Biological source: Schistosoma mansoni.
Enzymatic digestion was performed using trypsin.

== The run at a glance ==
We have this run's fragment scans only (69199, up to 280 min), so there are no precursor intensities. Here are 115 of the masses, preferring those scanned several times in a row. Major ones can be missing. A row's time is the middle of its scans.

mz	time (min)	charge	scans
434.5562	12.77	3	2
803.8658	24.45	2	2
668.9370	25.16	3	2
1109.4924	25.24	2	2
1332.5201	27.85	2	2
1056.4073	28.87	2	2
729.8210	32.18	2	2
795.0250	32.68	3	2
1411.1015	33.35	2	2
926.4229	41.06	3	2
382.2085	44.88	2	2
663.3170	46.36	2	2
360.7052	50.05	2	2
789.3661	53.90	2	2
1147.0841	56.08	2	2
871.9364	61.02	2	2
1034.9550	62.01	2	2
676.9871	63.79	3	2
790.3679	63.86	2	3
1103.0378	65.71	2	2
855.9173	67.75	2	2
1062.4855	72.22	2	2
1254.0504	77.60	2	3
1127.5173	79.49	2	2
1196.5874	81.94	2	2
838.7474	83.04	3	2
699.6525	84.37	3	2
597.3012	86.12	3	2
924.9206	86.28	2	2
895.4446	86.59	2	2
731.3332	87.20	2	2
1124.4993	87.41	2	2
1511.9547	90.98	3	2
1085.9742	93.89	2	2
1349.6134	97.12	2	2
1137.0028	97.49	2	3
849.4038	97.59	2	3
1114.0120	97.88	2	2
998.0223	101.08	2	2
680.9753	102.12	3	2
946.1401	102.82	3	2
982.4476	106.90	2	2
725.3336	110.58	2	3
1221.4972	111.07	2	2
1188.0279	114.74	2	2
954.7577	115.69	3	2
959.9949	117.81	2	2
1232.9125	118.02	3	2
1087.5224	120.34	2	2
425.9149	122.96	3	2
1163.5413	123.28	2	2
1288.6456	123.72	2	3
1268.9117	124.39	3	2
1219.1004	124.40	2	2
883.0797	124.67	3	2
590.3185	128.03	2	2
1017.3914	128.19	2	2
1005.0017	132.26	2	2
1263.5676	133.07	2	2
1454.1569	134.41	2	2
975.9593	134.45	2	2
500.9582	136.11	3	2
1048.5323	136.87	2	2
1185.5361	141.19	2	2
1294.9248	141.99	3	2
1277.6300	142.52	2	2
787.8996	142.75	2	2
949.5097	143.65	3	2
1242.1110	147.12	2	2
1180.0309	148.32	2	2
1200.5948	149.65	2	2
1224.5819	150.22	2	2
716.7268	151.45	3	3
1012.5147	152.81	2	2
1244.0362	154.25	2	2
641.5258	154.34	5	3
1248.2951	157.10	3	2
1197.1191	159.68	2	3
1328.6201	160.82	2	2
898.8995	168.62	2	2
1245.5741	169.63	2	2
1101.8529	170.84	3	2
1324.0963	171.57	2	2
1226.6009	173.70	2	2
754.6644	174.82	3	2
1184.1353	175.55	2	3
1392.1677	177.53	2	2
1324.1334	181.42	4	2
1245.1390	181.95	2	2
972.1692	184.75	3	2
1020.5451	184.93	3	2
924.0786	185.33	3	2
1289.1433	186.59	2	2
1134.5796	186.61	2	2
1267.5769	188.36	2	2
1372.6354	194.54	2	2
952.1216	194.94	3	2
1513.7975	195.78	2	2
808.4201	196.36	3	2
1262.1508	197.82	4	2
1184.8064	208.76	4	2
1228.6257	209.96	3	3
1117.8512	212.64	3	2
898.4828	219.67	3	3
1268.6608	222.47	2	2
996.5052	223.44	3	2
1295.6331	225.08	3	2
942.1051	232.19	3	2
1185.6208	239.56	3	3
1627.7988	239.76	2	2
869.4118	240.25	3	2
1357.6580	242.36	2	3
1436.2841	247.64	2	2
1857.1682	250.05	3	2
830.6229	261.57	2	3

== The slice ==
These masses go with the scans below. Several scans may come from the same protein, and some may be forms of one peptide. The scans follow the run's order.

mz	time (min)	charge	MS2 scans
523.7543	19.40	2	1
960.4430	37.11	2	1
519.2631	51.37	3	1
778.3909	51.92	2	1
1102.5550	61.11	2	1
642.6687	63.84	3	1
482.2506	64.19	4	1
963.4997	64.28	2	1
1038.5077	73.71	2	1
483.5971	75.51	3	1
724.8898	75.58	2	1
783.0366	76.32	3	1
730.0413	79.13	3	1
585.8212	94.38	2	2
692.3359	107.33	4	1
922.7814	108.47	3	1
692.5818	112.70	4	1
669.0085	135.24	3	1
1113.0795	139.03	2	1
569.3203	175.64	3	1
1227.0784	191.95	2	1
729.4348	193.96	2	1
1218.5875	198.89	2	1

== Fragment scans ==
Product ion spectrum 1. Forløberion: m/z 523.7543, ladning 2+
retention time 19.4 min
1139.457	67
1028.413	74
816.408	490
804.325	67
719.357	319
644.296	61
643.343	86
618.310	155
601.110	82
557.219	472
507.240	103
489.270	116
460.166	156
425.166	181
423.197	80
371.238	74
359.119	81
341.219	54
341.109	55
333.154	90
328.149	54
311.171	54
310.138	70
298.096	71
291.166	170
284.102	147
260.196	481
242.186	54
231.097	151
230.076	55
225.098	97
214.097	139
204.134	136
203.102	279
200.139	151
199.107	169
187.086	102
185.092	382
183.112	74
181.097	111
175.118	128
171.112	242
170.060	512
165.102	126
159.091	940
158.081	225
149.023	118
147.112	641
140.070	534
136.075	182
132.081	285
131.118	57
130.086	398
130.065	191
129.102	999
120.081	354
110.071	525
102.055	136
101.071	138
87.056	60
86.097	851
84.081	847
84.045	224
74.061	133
Best match: ETPTENDIK
How sure: confident
From: Large ribosomal subunit protein P2 (G4VFI4)
Marked peaks: 129.102 (y1-H2O+); 86.097 (imm. L/I); 84.081 (imm. K-NH3); 147.112 (y1+); 816.408 (y7+); 260.196 (y2+); 557.219 (internal-PTEND); 130.086 (y1-NH3+); 719.357 (y6+); 203.102 (a2+); 84.045 (imm. E-H2O); 460.166 (internal-TEND); 618.310 (y5+); 231.097 (b2+); 102.055 (a1+); 74.061 (imm. T); 489.270 (y4+); 359.119 (internal-END); 310.138 (b3-H2O+); 87.056 (imm. N); 341.109 (internal-END-H2O); 328.149 (b3+); 242.186 (y2-H2O+)
Likely also present: WNLQSHC(+57.02)HSESGK (3+), giving 204.134 (y2+); 291.166 (y3+); 507.240 (y5+); 644.296 (y6+); 804.325 (y7+); 1028.413 (y9+)

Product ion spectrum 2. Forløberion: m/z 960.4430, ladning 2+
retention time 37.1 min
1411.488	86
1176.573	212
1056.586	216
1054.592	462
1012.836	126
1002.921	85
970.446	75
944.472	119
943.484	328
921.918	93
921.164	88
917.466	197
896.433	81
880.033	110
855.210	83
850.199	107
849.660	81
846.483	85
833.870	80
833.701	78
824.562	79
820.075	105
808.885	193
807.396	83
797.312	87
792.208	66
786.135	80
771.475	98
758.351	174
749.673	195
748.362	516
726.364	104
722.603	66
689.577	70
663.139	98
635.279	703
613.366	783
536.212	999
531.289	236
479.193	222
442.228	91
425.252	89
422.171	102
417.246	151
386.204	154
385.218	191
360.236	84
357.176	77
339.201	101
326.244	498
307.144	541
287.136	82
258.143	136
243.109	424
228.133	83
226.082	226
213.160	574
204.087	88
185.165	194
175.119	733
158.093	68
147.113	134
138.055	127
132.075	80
Best match: NQMM(+15.99)DTEPDKTPLQQK
How sure: leaning
Alternative assignments: NQM(+15.99)MDTEPDKTPLQQK - doubtful
From: Calcium-transporting ATPase (A0A5K4EN06)
Marked peaks, taking the likeliest candidate: 613.366 (y5+); 1054.592 (y9+); 243.109 (b2+); 226.082 (b2-NH3+); 385.218 (y3-H2O+); 386.204 (y3-NH3+); 258.143 (y2-NH3+); 147.113 (y1+)

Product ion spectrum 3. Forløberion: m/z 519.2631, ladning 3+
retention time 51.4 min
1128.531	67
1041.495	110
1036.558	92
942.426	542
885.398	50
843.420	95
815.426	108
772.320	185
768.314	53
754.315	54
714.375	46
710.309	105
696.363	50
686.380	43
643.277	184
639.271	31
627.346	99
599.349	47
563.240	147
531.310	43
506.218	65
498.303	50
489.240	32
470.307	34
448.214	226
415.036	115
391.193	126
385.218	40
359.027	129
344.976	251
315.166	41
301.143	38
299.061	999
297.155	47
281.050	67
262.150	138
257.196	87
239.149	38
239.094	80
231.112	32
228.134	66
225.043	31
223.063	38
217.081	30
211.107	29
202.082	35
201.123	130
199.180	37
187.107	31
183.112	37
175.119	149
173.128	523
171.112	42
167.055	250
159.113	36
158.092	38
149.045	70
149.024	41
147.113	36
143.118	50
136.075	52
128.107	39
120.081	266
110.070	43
Best match: TVLNSVGIEHDSER
How sure: confident
From: Large ribosomal subunit protein P2 (G4VFI4)
Marked peaks: 942.426 (y8+); 173.128 (a2+); 772.320 (y6+); 643.277 (y5+); 175.119 (y1+); 201.123 (b2+); 391.193 (y3+); 1041.495 (y9+); 1128.531 (y10+); 506.218 (y4+); 754.315 (y6-H2O+); 885.398 (y7+); 297.155 (internal-LNS-H2O); 110.070 (imm. H); 315.166 (internal-LNS); 158.092 (y1-NH3+); 183.112 (b2-H2O+)
Likely also present: VRELESEFDGESR (3+), giving 262.150 (y2+); 385.218 (b3+); 448.214 (y4+); 498.303 (b4+); 563.240 (y5+); 627.346 (b5+); 710.309 (y6+); 714.375 (b6+); 843.420 (b7+)

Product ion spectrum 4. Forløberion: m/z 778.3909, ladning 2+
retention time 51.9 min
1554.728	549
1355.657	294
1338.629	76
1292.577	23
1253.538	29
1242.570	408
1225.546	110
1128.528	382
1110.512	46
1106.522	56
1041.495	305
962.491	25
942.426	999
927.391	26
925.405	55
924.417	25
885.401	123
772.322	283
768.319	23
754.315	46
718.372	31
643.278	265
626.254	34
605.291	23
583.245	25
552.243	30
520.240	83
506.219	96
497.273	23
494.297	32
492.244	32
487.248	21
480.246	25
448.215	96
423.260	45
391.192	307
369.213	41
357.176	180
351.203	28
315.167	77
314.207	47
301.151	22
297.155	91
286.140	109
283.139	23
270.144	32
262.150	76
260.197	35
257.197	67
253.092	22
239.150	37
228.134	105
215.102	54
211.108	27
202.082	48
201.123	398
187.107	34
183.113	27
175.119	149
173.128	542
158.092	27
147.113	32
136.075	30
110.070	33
The same neutral mass as scan 3, in a different charge state. Shared peaks include that scan's y3+, y4+, y5+, y6+, y7+, y8+, y9+ and y10+.
Best match: TVLNSVGIEHDSER
How sure: confident
From: Large ribosomal subunit protein P2 (G4VFI4)
Marked peaks: 942.426 (y8+); 173.128 (a2+); 1242.570 (y11+); 201.123 (b2+); 1128.528 (y10+); 391.192 (y3+); 1041.495 (y9+); 1355.657 (y12+); 772.322 (y6+); 643.278 (y5+); 175.119 (y1+); 885.401 (y7+); 1225.546 (y11-NH3+); 228.134 (internal-LN); 506.219 (y4+); 297.155 (internal-LNS-H2O); 315.167 (internal-LNS); 1338.629 (y12-NH3+); 925.405 (y8-NH3+); 202.082 (internal-NS); 314.207 (b3+); 1110.512 (y10-H2O+); 754.315 (y6-H2O+); 187.107 (internal-SV); 626.254 (y5-NH3+); 110.070 (imm. H); 158.092 (y1-NH3+); 183.113 (b2-H2O+); 924.417 (y8-H2O+); 497.273 (b5-H2O+); 283.139 (internal-NSV-H2O); 253.092 (internal-HD); 301.151 (internal-NSV)

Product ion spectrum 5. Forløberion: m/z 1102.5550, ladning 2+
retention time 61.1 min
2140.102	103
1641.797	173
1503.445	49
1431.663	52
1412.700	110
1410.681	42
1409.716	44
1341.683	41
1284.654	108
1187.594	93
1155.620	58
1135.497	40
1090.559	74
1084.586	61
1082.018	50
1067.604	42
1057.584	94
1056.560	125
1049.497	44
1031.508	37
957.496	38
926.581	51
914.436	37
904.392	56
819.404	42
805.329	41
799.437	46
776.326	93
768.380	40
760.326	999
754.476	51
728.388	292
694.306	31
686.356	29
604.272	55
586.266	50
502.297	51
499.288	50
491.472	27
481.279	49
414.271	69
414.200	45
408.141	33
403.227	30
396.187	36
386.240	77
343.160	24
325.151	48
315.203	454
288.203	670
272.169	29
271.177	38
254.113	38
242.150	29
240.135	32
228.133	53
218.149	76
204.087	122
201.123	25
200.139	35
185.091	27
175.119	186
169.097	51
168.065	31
Best match: KLSSM(+15.99)PSAC(+57.02)AVVSAAPSSAAPAK
How sure: fairly confident
From: Large ribosomal subunit protein P2 (G4VFI4)
Marked peaks: 315.203 (y3+); 728.388 (y8+); 1641.797 (y18+); 1056.560 (y12+); 386.240 (y4+); 218.149 (y2+); 1155.620 (y13+); 586.266 (internal-PSAC(+57.02)AV); 499.288 (b5-CH4SO+); 799.437 (y9+); 414.200 (internal-PSSAA); 1341.683 (b14-CH4SO+); 957.496 (y11+); 914.436 (b9-CH4SO+); 200.139 (y2-H2O+); 240.135 (internal-AAP); 201.123 (y2-NH3+); 343.160 (internal-APSS)

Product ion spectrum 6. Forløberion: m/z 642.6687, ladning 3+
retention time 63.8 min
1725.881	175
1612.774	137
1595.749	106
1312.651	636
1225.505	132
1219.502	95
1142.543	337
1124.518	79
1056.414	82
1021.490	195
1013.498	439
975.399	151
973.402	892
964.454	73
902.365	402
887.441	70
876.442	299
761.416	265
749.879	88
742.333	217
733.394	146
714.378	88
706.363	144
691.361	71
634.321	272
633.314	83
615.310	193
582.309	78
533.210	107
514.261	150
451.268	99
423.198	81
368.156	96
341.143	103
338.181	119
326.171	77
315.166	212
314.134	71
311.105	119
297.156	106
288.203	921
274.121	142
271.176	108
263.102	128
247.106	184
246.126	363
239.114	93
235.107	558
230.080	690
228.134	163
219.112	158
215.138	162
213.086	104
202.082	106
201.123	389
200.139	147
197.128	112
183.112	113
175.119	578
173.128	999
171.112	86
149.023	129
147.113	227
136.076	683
Against scan 3, this peptide measures about 370.22 Da heavier. The peaks in common include scan 3's b2+. Moved by the same mass: scan 3's y3+ to 761.416 (y6+ here), y4+ to 876.442 (y7+ here), y5+ to 1013.498 (y8+ here), y6+ to 1142.543 (y9+ here), y8+ to 1312.651 (y11+ here).
Best match: TVLNSVGIEHDSERLEK
How sure: confident
From: Large ribosomal subunit protein P2 (G4VFI4)
Marked peaks: 173.128 (a2+); 1312.651 (y11+); 1013.498 (y8+); 201.123 (b2+); 1142.543 (y9+); 876.442 (y7+); 761.416 (y6+); 147.113 (y1+); 315.166 (internal-LNS); 1725.881 (y15+); 706.363 (y12++); 183.112 (b2-H2O+); 297.156 (internal-LNS-H2O); 749.879 (y13++)

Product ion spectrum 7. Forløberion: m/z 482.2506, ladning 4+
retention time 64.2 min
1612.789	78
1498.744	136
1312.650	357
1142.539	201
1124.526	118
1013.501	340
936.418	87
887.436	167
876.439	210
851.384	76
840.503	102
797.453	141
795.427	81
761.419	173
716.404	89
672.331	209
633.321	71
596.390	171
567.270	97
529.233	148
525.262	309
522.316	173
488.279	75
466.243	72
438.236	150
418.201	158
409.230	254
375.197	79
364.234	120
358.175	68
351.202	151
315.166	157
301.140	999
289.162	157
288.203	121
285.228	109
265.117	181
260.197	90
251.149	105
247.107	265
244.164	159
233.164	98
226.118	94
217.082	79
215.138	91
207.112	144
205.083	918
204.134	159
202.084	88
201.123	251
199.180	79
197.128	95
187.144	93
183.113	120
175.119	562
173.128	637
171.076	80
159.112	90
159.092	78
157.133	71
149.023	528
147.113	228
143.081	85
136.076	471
Same neutral mass as scan 6, in a different charge state and at about the same time. The peaks in common include that scan's b2+, y1+, y6+, y7+, y8+, y9+ and y11+.
Best match: TVLNSVGIEHDSERLEK
How sure: fairly confident
From: Large ribosomal subunit protein P2 (G4VFI4)
Marked peaks: 173.128 (a2+); 1312.650 (y11+); 1013.501 (y8+); 201.123 (b2+); 147.113 (y1+); 876.439 (y7+); 1142.539 (y9+); 761.419 (y6+); 315.166 (internal-LNS); 1498.744 (y13+); 183.113 (b2-H2O+); 1124.526 (y9-H2O+); 1612.789 (y14+)
Likely also present: EYFSSFGK (2+), giving 204.134 (y2+); 351.202 (y3+); 438.236 (y4+); 525.262 (y5+); 672.331 (y6+)

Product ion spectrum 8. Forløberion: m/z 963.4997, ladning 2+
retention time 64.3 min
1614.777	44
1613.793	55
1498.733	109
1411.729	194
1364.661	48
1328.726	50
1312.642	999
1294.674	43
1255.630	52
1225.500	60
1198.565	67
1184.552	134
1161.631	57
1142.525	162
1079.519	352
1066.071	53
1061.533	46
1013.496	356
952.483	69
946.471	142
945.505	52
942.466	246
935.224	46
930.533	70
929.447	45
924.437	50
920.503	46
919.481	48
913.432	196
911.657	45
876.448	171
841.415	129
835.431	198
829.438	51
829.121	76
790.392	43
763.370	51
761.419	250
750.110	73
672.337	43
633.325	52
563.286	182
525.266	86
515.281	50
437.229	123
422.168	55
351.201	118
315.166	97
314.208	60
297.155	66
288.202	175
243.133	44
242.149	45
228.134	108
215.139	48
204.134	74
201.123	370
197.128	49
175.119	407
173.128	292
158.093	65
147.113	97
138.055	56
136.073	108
The same neutral mass as scan 6, in a different charge state and at about the same time. Shared peaks include that scan's b2+, y1+, y6+, y7+, y8+, y9+ and y11+.
Best match: TVLNSVGIEHDSERLEK
How sure: confident
From: Large ribosomal subunit protein P2 (G4VFI4)
Marked peaks: 1312.642 (y11+); 201.123 (b2+); 1013.496 (y8+); 173.128 (a2+); 761.419 (y6+); 1411.729 (y12+); 876.448 (y7+); 1142.525 (y9+); 1498.733 (y13+); 228.134 (internal-LN); 147.113 (y1+); 315.166 (internal-LNS); 297.155 (internal-LNS-H2O); 314.208 (b3+); 1255.630 (y10+); 515.281 (b5+); 215.139 (internal-IE-CO); 243.133 (internal-IE)

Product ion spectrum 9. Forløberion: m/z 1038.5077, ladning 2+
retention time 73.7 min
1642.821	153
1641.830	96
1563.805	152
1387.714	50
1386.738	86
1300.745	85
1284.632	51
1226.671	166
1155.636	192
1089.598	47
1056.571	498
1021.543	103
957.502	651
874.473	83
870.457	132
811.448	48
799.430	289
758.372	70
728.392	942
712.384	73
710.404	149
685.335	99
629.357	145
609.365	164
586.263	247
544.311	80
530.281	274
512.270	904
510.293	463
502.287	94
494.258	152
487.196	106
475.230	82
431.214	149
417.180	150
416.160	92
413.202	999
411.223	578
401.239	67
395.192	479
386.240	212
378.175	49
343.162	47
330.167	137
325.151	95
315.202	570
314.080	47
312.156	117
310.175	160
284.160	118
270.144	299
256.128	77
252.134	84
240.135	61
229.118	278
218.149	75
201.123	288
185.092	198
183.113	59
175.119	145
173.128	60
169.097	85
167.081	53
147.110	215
Against scan 5, the neutral mass is about 128.09 Da lighter. Shared peaks include that scan's y3+, y4+, y8+, y9+, y11+, y12+, y13+ and y18+.
Best match: LSSM(+15.99)PSAC(+57.02)AVVSAAPSSAAPAK
How sure: confident
From: Large ribosomal subunit protein P2 (G4VFI4)
Marked peaks: 728.392 (y8+); 957.502 (y11+); 315.202 (y3+); 1056.571 (y12+); 270.144 (b3-H2O+); 799.430 (y9+); 201.123 (b2+); 586.263 (internal-PSAC(+57.02)AV); 386.240 (y4+); 1155.636 (y13+); 1226.671 (y14+); 1642.821 (y18+ 13C); 417.180 (b4-H2O+); 870.457 (y10+); 487.196 (internal-PSAC(+57.02)A); 685.335 (y15-NH3++); 1641.830 (y18+); 416.160 (internal-PSAC(+57.02)); 544.311 (y6+); 256.128 (internal-PSA); 218.149 (y2+); 240.135 (internal-AAP); 173.128 (a2+); 183.113 (b2-H2O+); 1284.632 (b14-CH4SO+); 343.162 (internal-APSS)

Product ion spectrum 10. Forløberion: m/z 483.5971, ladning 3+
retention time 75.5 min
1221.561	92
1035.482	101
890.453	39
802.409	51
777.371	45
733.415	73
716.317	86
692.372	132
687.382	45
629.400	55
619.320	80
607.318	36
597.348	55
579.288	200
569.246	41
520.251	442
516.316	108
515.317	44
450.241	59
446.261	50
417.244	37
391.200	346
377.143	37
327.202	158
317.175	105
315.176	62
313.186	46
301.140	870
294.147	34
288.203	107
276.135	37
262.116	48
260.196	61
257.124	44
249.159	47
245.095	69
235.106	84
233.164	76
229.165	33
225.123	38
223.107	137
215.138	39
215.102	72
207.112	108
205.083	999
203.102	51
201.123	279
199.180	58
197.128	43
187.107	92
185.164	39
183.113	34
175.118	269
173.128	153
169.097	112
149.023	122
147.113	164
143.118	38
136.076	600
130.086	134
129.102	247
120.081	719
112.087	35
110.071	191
Best match: RFTDVPSTVGELK
How sure: confident
From: Calcium-transporting ATPase (A0A5K4EN06)
Marked peaks: 120.081 (imm. F); 520.251 (b4+); 129.102 (y1-H2O+); 147.113 (y1+); 130.086 (y1-NH3+); 619.320 (b5+); 733.415 (y7+); 315.176 (y6-NH3++); 260.196 (y2+); 446.261 (y4+); 112.087 (imm. R-NH3)

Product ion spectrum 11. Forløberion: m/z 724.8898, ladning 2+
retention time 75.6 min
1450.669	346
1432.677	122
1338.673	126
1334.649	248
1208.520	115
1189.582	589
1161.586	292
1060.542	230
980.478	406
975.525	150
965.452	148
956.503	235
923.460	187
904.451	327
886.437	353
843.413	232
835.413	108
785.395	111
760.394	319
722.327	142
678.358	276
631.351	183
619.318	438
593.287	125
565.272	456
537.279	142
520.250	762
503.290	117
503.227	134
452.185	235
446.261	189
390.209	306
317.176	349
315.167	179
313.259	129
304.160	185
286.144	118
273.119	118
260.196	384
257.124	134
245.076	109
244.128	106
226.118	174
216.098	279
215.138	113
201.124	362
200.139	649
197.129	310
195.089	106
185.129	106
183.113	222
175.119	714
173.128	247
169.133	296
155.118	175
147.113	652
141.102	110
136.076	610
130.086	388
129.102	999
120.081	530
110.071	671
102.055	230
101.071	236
The same neutral mass as scan 10, at another charge and at about the same time. Recurring here: that scan's b4+, b5+, y1+, y2+ and y4+.
Best match: RFTDVPSTVGELK
How sure: confident
From: Calcium-transporting ATPase (A0A5K4EN06)
Marked peaks: 129.102 (y1-H2O+); 520.250 (b4+); 147.113 (y1+); 1189.582 (b11+); 120.081 (imm. F); 619.318 (b5+); 130.086 (y1-NH3+); 260.196 (y2+); 886.437 (b8-H2O+); 904.451 (b8+); 1161.586 (a11+); 1060.542 (b10+); 102.055 (imm. E); 446.261 (y4+); 503.227 (b4-NH3+); 785.395 (b7-H2O+)

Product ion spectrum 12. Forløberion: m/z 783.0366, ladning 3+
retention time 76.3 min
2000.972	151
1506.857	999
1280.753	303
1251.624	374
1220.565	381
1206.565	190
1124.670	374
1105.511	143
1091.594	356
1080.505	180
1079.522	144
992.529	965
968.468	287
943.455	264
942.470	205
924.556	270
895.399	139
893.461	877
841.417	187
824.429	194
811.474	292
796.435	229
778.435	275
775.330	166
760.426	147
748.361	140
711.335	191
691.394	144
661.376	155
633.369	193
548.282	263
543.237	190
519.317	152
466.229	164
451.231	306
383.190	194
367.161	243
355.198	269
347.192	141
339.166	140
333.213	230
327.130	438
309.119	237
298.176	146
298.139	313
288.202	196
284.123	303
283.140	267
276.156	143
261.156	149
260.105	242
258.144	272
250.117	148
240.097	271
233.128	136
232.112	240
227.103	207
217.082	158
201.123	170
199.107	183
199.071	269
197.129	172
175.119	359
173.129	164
Best match: GPQLNYYQLTHHM(+15.99)QC(+57.02)LAEK
How sure: fairly confident
From: Calcium-transporting ATPase (A0A5K4EN06)
Marked peaks: 258.144 (y2-H2O+); 283.140 (b3+); 1206.565 (y10-CH4SO+); 2000.972 (y16-CH4SO+); 276.156 (y2+); 1105.511 (y9-CH4SO+); 347.192 (y3+); 748.361 (y6+); 895.399 (y7+)

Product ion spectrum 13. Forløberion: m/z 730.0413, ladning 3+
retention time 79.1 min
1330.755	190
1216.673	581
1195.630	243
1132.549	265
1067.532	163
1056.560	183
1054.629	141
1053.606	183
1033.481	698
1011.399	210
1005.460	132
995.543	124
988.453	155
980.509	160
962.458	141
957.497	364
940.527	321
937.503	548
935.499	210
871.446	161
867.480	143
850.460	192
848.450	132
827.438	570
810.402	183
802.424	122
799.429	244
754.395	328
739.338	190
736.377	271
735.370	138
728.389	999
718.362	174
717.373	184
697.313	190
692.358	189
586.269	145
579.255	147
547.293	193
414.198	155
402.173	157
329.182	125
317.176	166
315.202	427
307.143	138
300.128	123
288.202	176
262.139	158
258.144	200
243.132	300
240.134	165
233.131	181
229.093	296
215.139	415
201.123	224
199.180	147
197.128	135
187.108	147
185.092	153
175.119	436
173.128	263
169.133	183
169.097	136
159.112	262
Relative to scan 5, the neutral mass is about 15.99 Da lighter. Shared peaks include scan 5's y3+, y8+, y9+, y11+ and y12+.
Best match: KLSSMPSAC(+57.02)AVVSAAPSSAAPAK
How sure: fairly confident
From: Large ribosomal subunit protein P2 (G4VFI4)
Marked peaks: 728.389 (y8+); 1033.481 (b10+); 315.202 (y3+); 957.497 (y11+); 1132.549 (b11+); 799.429 (y9+); 201.123 (y2-NH3+); 258.144 (internal-VSA); 547.293 (b5+); 1056.560 (y12+); 240.134 (internal-AAP); 414.198 (internal-PSSAA); 586.269 (internal-PSAC(+57.02)AV); 962.458 (b9+); 329.182 (internal-VSAA); 802.424 (b8+)
Likely also present: GGNAFNC(+57.02)GTWMDK (2+), giving 229.093 (b3+); 262.139 (y2+); 300.128 (b4+); 579.255 (y4+); 1011.399 (y8+)

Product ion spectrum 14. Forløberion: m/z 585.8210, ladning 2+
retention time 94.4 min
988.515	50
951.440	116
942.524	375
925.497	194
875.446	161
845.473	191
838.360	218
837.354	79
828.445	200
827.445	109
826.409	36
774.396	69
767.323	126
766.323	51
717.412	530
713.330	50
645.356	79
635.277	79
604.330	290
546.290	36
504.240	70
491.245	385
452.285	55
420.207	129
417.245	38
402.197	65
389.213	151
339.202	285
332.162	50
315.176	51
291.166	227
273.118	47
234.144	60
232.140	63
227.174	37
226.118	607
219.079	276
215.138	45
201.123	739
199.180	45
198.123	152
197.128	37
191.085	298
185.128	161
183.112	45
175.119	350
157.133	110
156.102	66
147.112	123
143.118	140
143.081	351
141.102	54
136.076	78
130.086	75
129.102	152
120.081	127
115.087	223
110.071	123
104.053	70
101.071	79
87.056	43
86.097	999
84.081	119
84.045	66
Best match: DIPQLIAEGSK
How sure: confident
From: Large ribosomal subunit protein P2 (G4VFI4)
Marked peaks: 86.097 (imm. L/I); 201.123 (a2+); 226.118 (internal-PQ); 717.412 (y7+); 491.245 (y5+); 942.524 (y9+); 604.330 (y6+); 339.202 (internal-IPQ); 291.166 (y3+); 828.445 (y8-NH3+); 925.497 (y9-NH3+); 845.473 (y8+); 185.128 (internal-IA); 129.102 (y1-H2O+); 198.123 (internal-PQ-CO); 420.207 (y4+); 147.112 (y1+); 84.081 (imm. K-NH3); 157.133 (internal-IA-CO); 101.071 (imm. Q); 130.086 (y1-NH3+); 84.045 (imm. E-H2O); 402.197 (y4-H2O+); 234.144 (y2+); 452.285 (internal-IPQL); 199.180 (internal-LI-CO); 227.174 (internal-LI)
Likely also present: SMIAMMDVDR (2+), giving 175.119 (y1+); 219.079 (b2+); 332.162 (b3+); 389.213 (y3+); 504.240 (y4+); 635.277 (y5+); 766.323 (y6+); 837.354 (y7+)

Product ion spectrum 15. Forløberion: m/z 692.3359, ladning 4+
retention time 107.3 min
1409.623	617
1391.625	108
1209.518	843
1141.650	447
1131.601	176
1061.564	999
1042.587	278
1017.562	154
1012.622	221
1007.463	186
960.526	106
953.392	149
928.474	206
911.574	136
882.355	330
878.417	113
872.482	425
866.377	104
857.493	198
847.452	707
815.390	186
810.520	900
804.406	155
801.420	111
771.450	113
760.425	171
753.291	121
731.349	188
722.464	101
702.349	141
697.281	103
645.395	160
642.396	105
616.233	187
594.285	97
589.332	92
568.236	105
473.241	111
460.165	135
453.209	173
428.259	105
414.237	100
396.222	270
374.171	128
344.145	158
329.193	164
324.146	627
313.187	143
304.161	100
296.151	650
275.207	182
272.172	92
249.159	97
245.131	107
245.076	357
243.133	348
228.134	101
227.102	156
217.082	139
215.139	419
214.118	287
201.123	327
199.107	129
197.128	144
Best match: TVDEVLHHFESDPENGLSDEQIKK
How sure: fairly confident
From: Calcium-transporting ATPase (A0A5K4EN06)
Marked peaks: 847.452 (y7+); 1409.623 (b12+); 201.123 (b2+); 275.207 (y2+); 1131.601 (y10+); 760.425 (y6+); 645.395 (y5+); 1017.562 (y9+); 1391.625 (b12-H2O+); 960.526 (y8+); 866.377 (b15-H2O++)

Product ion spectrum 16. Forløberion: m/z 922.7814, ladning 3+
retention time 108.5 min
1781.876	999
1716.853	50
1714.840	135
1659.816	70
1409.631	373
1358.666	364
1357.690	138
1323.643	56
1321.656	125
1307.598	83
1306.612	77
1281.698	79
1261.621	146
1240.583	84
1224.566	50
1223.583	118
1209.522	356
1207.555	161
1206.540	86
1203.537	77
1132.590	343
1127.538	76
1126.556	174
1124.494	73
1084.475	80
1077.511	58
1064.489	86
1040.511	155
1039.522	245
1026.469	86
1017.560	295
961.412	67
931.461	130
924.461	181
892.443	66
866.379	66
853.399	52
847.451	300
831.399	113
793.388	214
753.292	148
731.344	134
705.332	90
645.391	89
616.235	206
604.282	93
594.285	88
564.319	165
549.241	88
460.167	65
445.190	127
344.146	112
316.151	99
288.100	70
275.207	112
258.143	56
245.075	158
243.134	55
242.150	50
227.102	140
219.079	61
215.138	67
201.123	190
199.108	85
The same neutral mass as scan 15, in a different charge state. The peaks in common include that scan's b2+, b12+, y2+, y5+, y7+ and y9+.
Best match: TVDEVLHHFESDPENGLSDEQIKK
How sure: fairly confident
From: Calcium-transporting ATPase (A0A5K4EN06)
Marked peaks: 1409.631 (b12+); 847.451 (y7+); 1017.560 (y9+); 201.123 (b2+); 1207.555 (b10+); 1357.690 (y12+); 931.461 (b8+); 445.190 (b4+); 275.207 (y2+); 344.146 (internal-VDE); 316.151 (b3+); 604.282 (b10++); 645.391 (y5+); 866.379 (b15-H2O++); 460.167 (internal-SDEQ); 258.143 (internal-GLS)

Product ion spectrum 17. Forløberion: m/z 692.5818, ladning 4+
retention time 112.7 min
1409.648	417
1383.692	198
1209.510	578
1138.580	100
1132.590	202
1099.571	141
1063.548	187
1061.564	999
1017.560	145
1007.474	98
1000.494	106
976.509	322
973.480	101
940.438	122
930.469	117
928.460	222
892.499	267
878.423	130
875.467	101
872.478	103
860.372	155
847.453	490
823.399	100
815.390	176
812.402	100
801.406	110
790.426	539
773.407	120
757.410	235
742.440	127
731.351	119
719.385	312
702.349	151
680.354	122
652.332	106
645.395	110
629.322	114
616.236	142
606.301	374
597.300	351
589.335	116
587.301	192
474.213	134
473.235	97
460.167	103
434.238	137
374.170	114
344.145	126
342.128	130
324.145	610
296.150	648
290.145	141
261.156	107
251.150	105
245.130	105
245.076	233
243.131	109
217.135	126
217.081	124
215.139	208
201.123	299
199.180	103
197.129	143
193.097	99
Relative to scan 16, the neutral mass is about 0.98 Da heavier. Recurring here: that scan's b2+, b12+, y5+, y7+ and y9+.
Best match: TVDEVLHHFESDPEN(+0.98)GLSDEQIKK
How sure: fairly confident
From: Calcium-transporting ATPase (A0A5K4EN06)
Marked peaks: 847.453 (y7+); 1409.648 (b12+); 201.123 (b2+); 1132.590 (y10+); 1017.560 (y9+); 645.395 (y5+)

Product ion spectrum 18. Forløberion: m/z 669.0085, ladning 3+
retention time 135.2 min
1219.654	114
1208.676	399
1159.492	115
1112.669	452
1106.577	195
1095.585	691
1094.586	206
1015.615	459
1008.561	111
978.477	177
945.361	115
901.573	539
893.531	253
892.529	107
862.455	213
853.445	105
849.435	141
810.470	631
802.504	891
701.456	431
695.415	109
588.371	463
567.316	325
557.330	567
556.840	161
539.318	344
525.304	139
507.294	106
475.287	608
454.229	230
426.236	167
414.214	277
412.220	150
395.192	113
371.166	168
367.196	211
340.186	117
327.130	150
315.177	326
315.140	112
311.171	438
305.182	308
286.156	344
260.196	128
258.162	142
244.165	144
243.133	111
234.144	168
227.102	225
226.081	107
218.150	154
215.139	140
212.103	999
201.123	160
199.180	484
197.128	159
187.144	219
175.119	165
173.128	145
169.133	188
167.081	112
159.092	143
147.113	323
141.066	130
Best match: NAESAIEALKEYEPEIAK
How sure: fairly confident
From: Calcium-transporting ATPase (A0A5K4EN06)
Marked peaks: 557.330 (y5+); 539.318 (y5-H2O+); 147.113 (y1+); 1106.577 (y9+); 978.477 (y8+); 201.123 (y2-NH3+); 218.150 (y2+); 849.435 (y7+); 1219.654 (y10+)

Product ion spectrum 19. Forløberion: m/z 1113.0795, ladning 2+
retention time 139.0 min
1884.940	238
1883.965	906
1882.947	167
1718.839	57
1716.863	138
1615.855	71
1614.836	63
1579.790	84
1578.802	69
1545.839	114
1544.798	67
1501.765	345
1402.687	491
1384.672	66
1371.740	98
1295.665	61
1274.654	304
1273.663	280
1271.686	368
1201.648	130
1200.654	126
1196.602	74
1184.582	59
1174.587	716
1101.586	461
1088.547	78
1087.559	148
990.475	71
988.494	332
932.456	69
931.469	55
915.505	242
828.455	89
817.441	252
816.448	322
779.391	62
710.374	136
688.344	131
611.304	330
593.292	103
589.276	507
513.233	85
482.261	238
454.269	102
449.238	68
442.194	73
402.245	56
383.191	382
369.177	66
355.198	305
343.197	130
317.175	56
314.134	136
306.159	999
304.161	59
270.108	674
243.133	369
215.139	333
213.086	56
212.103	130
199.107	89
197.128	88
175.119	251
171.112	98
Best match: ELVPGDIVEVSVGDKVPADMR
How sure: confident
From: Calcium-transporting ATPase (A0A5K4EN06)
Marked peaks: 306.159 (y2+); 1883.965 (y18+); 1174.587 (y11+); 270.108 (internal-PGD); 589.276 (y5+); 1402.687 (y13+); 383.191 (internal-PGDI); 243.133 (b2+); 1501.765 (y14+); 215.139 (a2+); 988.494 (y9+); 611.304 (b6+); 816.448 (y7+); 1273.663 (y12+); 175.119 (y1+); 482.261 (internal-PGDIV); 1087.559 (y10+); 688.344 (y6+); 343.197 (internal-DKV); 593.292 (b6-H2O+); 197.128 (internal-VP); 369.177 (internal-VPGD); 1384.672 (y13-H2O+); 1614.836 (y15+); 931.469 (y8+)
Likely also present: LGVSANSVHGYVIGEHGDSSVAVWSNVNVAGVR (3+), giving 171.112 (b2+); 402.245 (y4+); 915.505 (y9+); 1101.586 (y10+); 1200.654 (y11+); 1271.686 (y12+); 1716.863 (y17+)

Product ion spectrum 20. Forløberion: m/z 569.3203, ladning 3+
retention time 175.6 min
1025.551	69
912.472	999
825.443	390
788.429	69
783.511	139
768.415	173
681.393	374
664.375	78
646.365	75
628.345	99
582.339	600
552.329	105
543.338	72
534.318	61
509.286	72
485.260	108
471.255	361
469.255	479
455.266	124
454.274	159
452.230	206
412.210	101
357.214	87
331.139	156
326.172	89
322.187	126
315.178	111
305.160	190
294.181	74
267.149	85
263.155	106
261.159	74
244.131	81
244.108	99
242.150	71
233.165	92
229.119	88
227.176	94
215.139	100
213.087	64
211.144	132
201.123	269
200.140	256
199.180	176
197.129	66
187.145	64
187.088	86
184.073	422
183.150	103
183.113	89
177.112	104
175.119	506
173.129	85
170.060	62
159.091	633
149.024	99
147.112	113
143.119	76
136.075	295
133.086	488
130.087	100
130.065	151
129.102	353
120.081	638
Best match: NIKDPLISGWLFFR
How sure: confident
From: Calcium-transporting ATPase (A0A5K4EN06)
Marked peaks: 912.472 (y7+); 120.081 (imm. F); 159.091 (imm. W); 582.339 (y4+); 175.119 (y1+); 469.255 (y3+); 825.443 (y6+); 681.393 (b6+); 471.255 (b4+); 201.123 (internal-IS); 200.140 (a2+); 452.230 (y3-NH3+); 305.160 (y2-NH3+); 199.180 (internal-LI-CO); 768.415 (y5+); 331.139 (internal-SGW); 211.144 (internal-PL); 322.187 (y2+); 183.150 (internal-PL-CO); 244.108 (internal-GW); 227.176 (internal-LI); 233.165 (internal-LF-CO); 183.113 (internal-IS-H2O); 326.172 (internal-DPL); 357.214 (internal-IKD); 173.129 (internal-IS-CO); 244.131 (internal-KD); 261.159 (internal-LF); 1025.551 (y8+); 213.087 (internal-DP)

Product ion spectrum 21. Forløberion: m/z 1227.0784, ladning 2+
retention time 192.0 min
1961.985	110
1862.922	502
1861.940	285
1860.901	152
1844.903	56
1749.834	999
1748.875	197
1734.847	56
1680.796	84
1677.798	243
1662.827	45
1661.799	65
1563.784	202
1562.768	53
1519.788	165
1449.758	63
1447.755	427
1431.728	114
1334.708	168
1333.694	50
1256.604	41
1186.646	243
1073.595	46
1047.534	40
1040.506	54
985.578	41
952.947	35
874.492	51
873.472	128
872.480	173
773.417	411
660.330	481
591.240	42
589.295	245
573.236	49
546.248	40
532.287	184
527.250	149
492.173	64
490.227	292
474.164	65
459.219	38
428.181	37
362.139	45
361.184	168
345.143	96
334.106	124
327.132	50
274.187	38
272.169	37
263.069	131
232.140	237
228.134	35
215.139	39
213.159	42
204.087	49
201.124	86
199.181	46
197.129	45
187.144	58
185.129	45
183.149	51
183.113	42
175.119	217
Best match: no peptide assigned

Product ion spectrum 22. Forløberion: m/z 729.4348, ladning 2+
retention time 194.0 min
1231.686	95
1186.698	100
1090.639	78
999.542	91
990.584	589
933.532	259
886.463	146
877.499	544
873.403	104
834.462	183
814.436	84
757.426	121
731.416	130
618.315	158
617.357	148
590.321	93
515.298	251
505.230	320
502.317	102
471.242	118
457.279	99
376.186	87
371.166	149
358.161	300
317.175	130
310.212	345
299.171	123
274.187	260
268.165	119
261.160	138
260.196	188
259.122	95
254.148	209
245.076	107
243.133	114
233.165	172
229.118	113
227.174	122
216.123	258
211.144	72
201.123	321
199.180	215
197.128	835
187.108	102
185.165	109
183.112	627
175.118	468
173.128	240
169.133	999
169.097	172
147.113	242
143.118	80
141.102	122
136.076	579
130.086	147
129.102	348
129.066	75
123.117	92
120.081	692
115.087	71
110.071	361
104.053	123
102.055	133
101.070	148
Best match: ISAPVIFIDEILK
How sure: confident
From: Calcium-transporting ATPase (A0A5K4EN06)
Marked peaks: 120.081 (imm. F); 183.112 (b2-H2O+); 990.584 (y8+); 877.499 (y7+); 129.102 (y1-H2O+); 310.212 (internal-PVI); 201.123 (b2+); 505.230 (internal-FIDE); 358.161 (internal-IDE); 147.113 (y1+); 173.128 (a2+); 254.148 (b3-H2O+); 260.196 (y2+); 617.357 (y5+); 130.086 (y1-NH3+); 102.055 (imm. E); 268.165 (internal-APV); 471.242 (internal-IDEI); 502.317 (y4+); 1186.698 (y10+); 457.279 (internal-PVIF); 376.186 (internal-FID)

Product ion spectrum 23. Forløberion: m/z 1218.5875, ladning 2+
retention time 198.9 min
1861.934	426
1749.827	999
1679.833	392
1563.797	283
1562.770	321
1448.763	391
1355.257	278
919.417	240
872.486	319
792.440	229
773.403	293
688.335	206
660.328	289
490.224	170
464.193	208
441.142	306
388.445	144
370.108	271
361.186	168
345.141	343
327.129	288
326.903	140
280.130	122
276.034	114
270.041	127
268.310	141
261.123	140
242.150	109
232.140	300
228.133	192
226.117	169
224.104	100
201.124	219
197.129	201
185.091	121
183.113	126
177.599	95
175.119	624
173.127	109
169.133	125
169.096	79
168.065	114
Best match: SAADMVLADDNFNSIVLAVEEGR
How sure: confident
From: Calcium-transporting ATPase (A0A5K4EN06)
Marked peaks: 175.119 (y1+); 1861.934 (y17+); 345.141 (b4+); 1562.770 (y14+); 872.486 (y8+); 232.140 (y2+); 773.403 (y7+); 660.328 (y6+); 327.129 (b4-H2O+); 688.335 (b7+); 490.224 (y4+); 361.186 (y3+)

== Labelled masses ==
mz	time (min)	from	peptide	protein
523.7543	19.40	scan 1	ETPTENDIK	Large ribosomal subunit protein P2 (G4VFI4)
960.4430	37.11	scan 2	NQMM(+15.99)DTEPDKTPLQQK (site uncertain)	Calcium-transporting ATPase (A0A5K4EN06)
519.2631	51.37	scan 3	TVLNSVGIEHDSER	Large ribosomal subunit protein P2 (G4VFI4)
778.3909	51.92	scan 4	TVLNSVGIEHDSER	Large ribosomal subunit protein P2 (G4VFI4)
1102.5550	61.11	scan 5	KLSSM(+15.99)PSAC(+57.02)AVVSAAPSSAAPAK	Large ribosomal subunit protein P2 (G4VFI4)
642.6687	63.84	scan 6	TVLNSVGIEHDSERLEK	Large ribosomal subunit protein P2 (G4VFI4)
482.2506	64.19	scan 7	TVLNSVGIEHDSERLEK	Large ribosomal subunit protein P2 (G4VFI4)
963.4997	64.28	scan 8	TVLNSVGIEHDSERLEK	Large ribosomal subunit protein P2 (G4VFI4)
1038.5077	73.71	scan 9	LSSM(+15.99)PSAC(+57.02)AVVSAAPSSAAPAK	Large ribosomal subunit protein P2 (G4VFI4)
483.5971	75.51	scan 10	RFTDVPSTVGELK	Calcium-transporting ATPase (A0A5K4EN06)
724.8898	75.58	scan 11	RFTDVPSTVGELK	Calcium-transporting ATPase (A0A5K4EN06)
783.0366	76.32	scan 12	GPQLNYYQLTHHM(+15.99)QC(+57.02)LAEK	Calcium-transporting ATPase (A0A5K4EN06)
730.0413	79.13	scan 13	KLSSMPSAC(+57.02)AVVSAAPSSAAPAK	Large ribosomal subunit protein P2 (G4VFI4)
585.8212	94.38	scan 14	DIPQLIAEGSK	Large ribosomal subunit protein P2 (G4VFI4)
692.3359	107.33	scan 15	TVDEVLHHFESDPENGLSDEQIKK	Calcium-transporting ATPase (A0A5K4EN06)
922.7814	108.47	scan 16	TVDEVLHHFESDPENGLSDEQIKK	Calcium-transporting ATPase (A0A5K4EN06)
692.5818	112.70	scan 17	TVDEVLHHFESDPEN(+0.98)GLSDEQIKK	Calcium-transporting ATPase (A0A5K4EN06)
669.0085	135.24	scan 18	NAESAIEALKEYEPEIAK	Calcium-transporting ATPase (A0A5K4EN06)
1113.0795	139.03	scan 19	ELVPGDIVEVSVGDKVPADMR	Calcium-transporting ATPase (A0A5K4EN06)
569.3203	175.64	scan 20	NIKDPLISGWLFFR	Calcium-transporting ATPase (A0A5K4EN06)
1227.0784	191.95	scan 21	unlabelled	-
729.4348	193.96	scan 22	ISAPVIFIDEILK	Calcium-transporting ATPase (A0A5K4EN06)
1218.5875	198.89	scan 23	SAADMVLADDNFNSIVLAVEEGR	Calcium-transporting ATPase (A0A5K4EN06)

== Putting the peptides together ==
- Scans 1, 3, 4, 5, 6, 7, 8, 9, 13 and 14: 6 peptides of Large ribosomal subunit protein P2 (G4VFI4). These scans cover residues 16-41 and 50-83 of its 114 residues.
- Scans 2, 10, 11, 12, 15, 16, 17, 18, 19, 20, 22 and 23: 9 peptides of Calcium-transporting ATPase (A0A5K4EN06). These scans cover residues 8-31, 111-128, 144-164, 237-252, 738-760, 832-845, 871-889, 1031-1043 and 1048-1060 of its 1060 residues.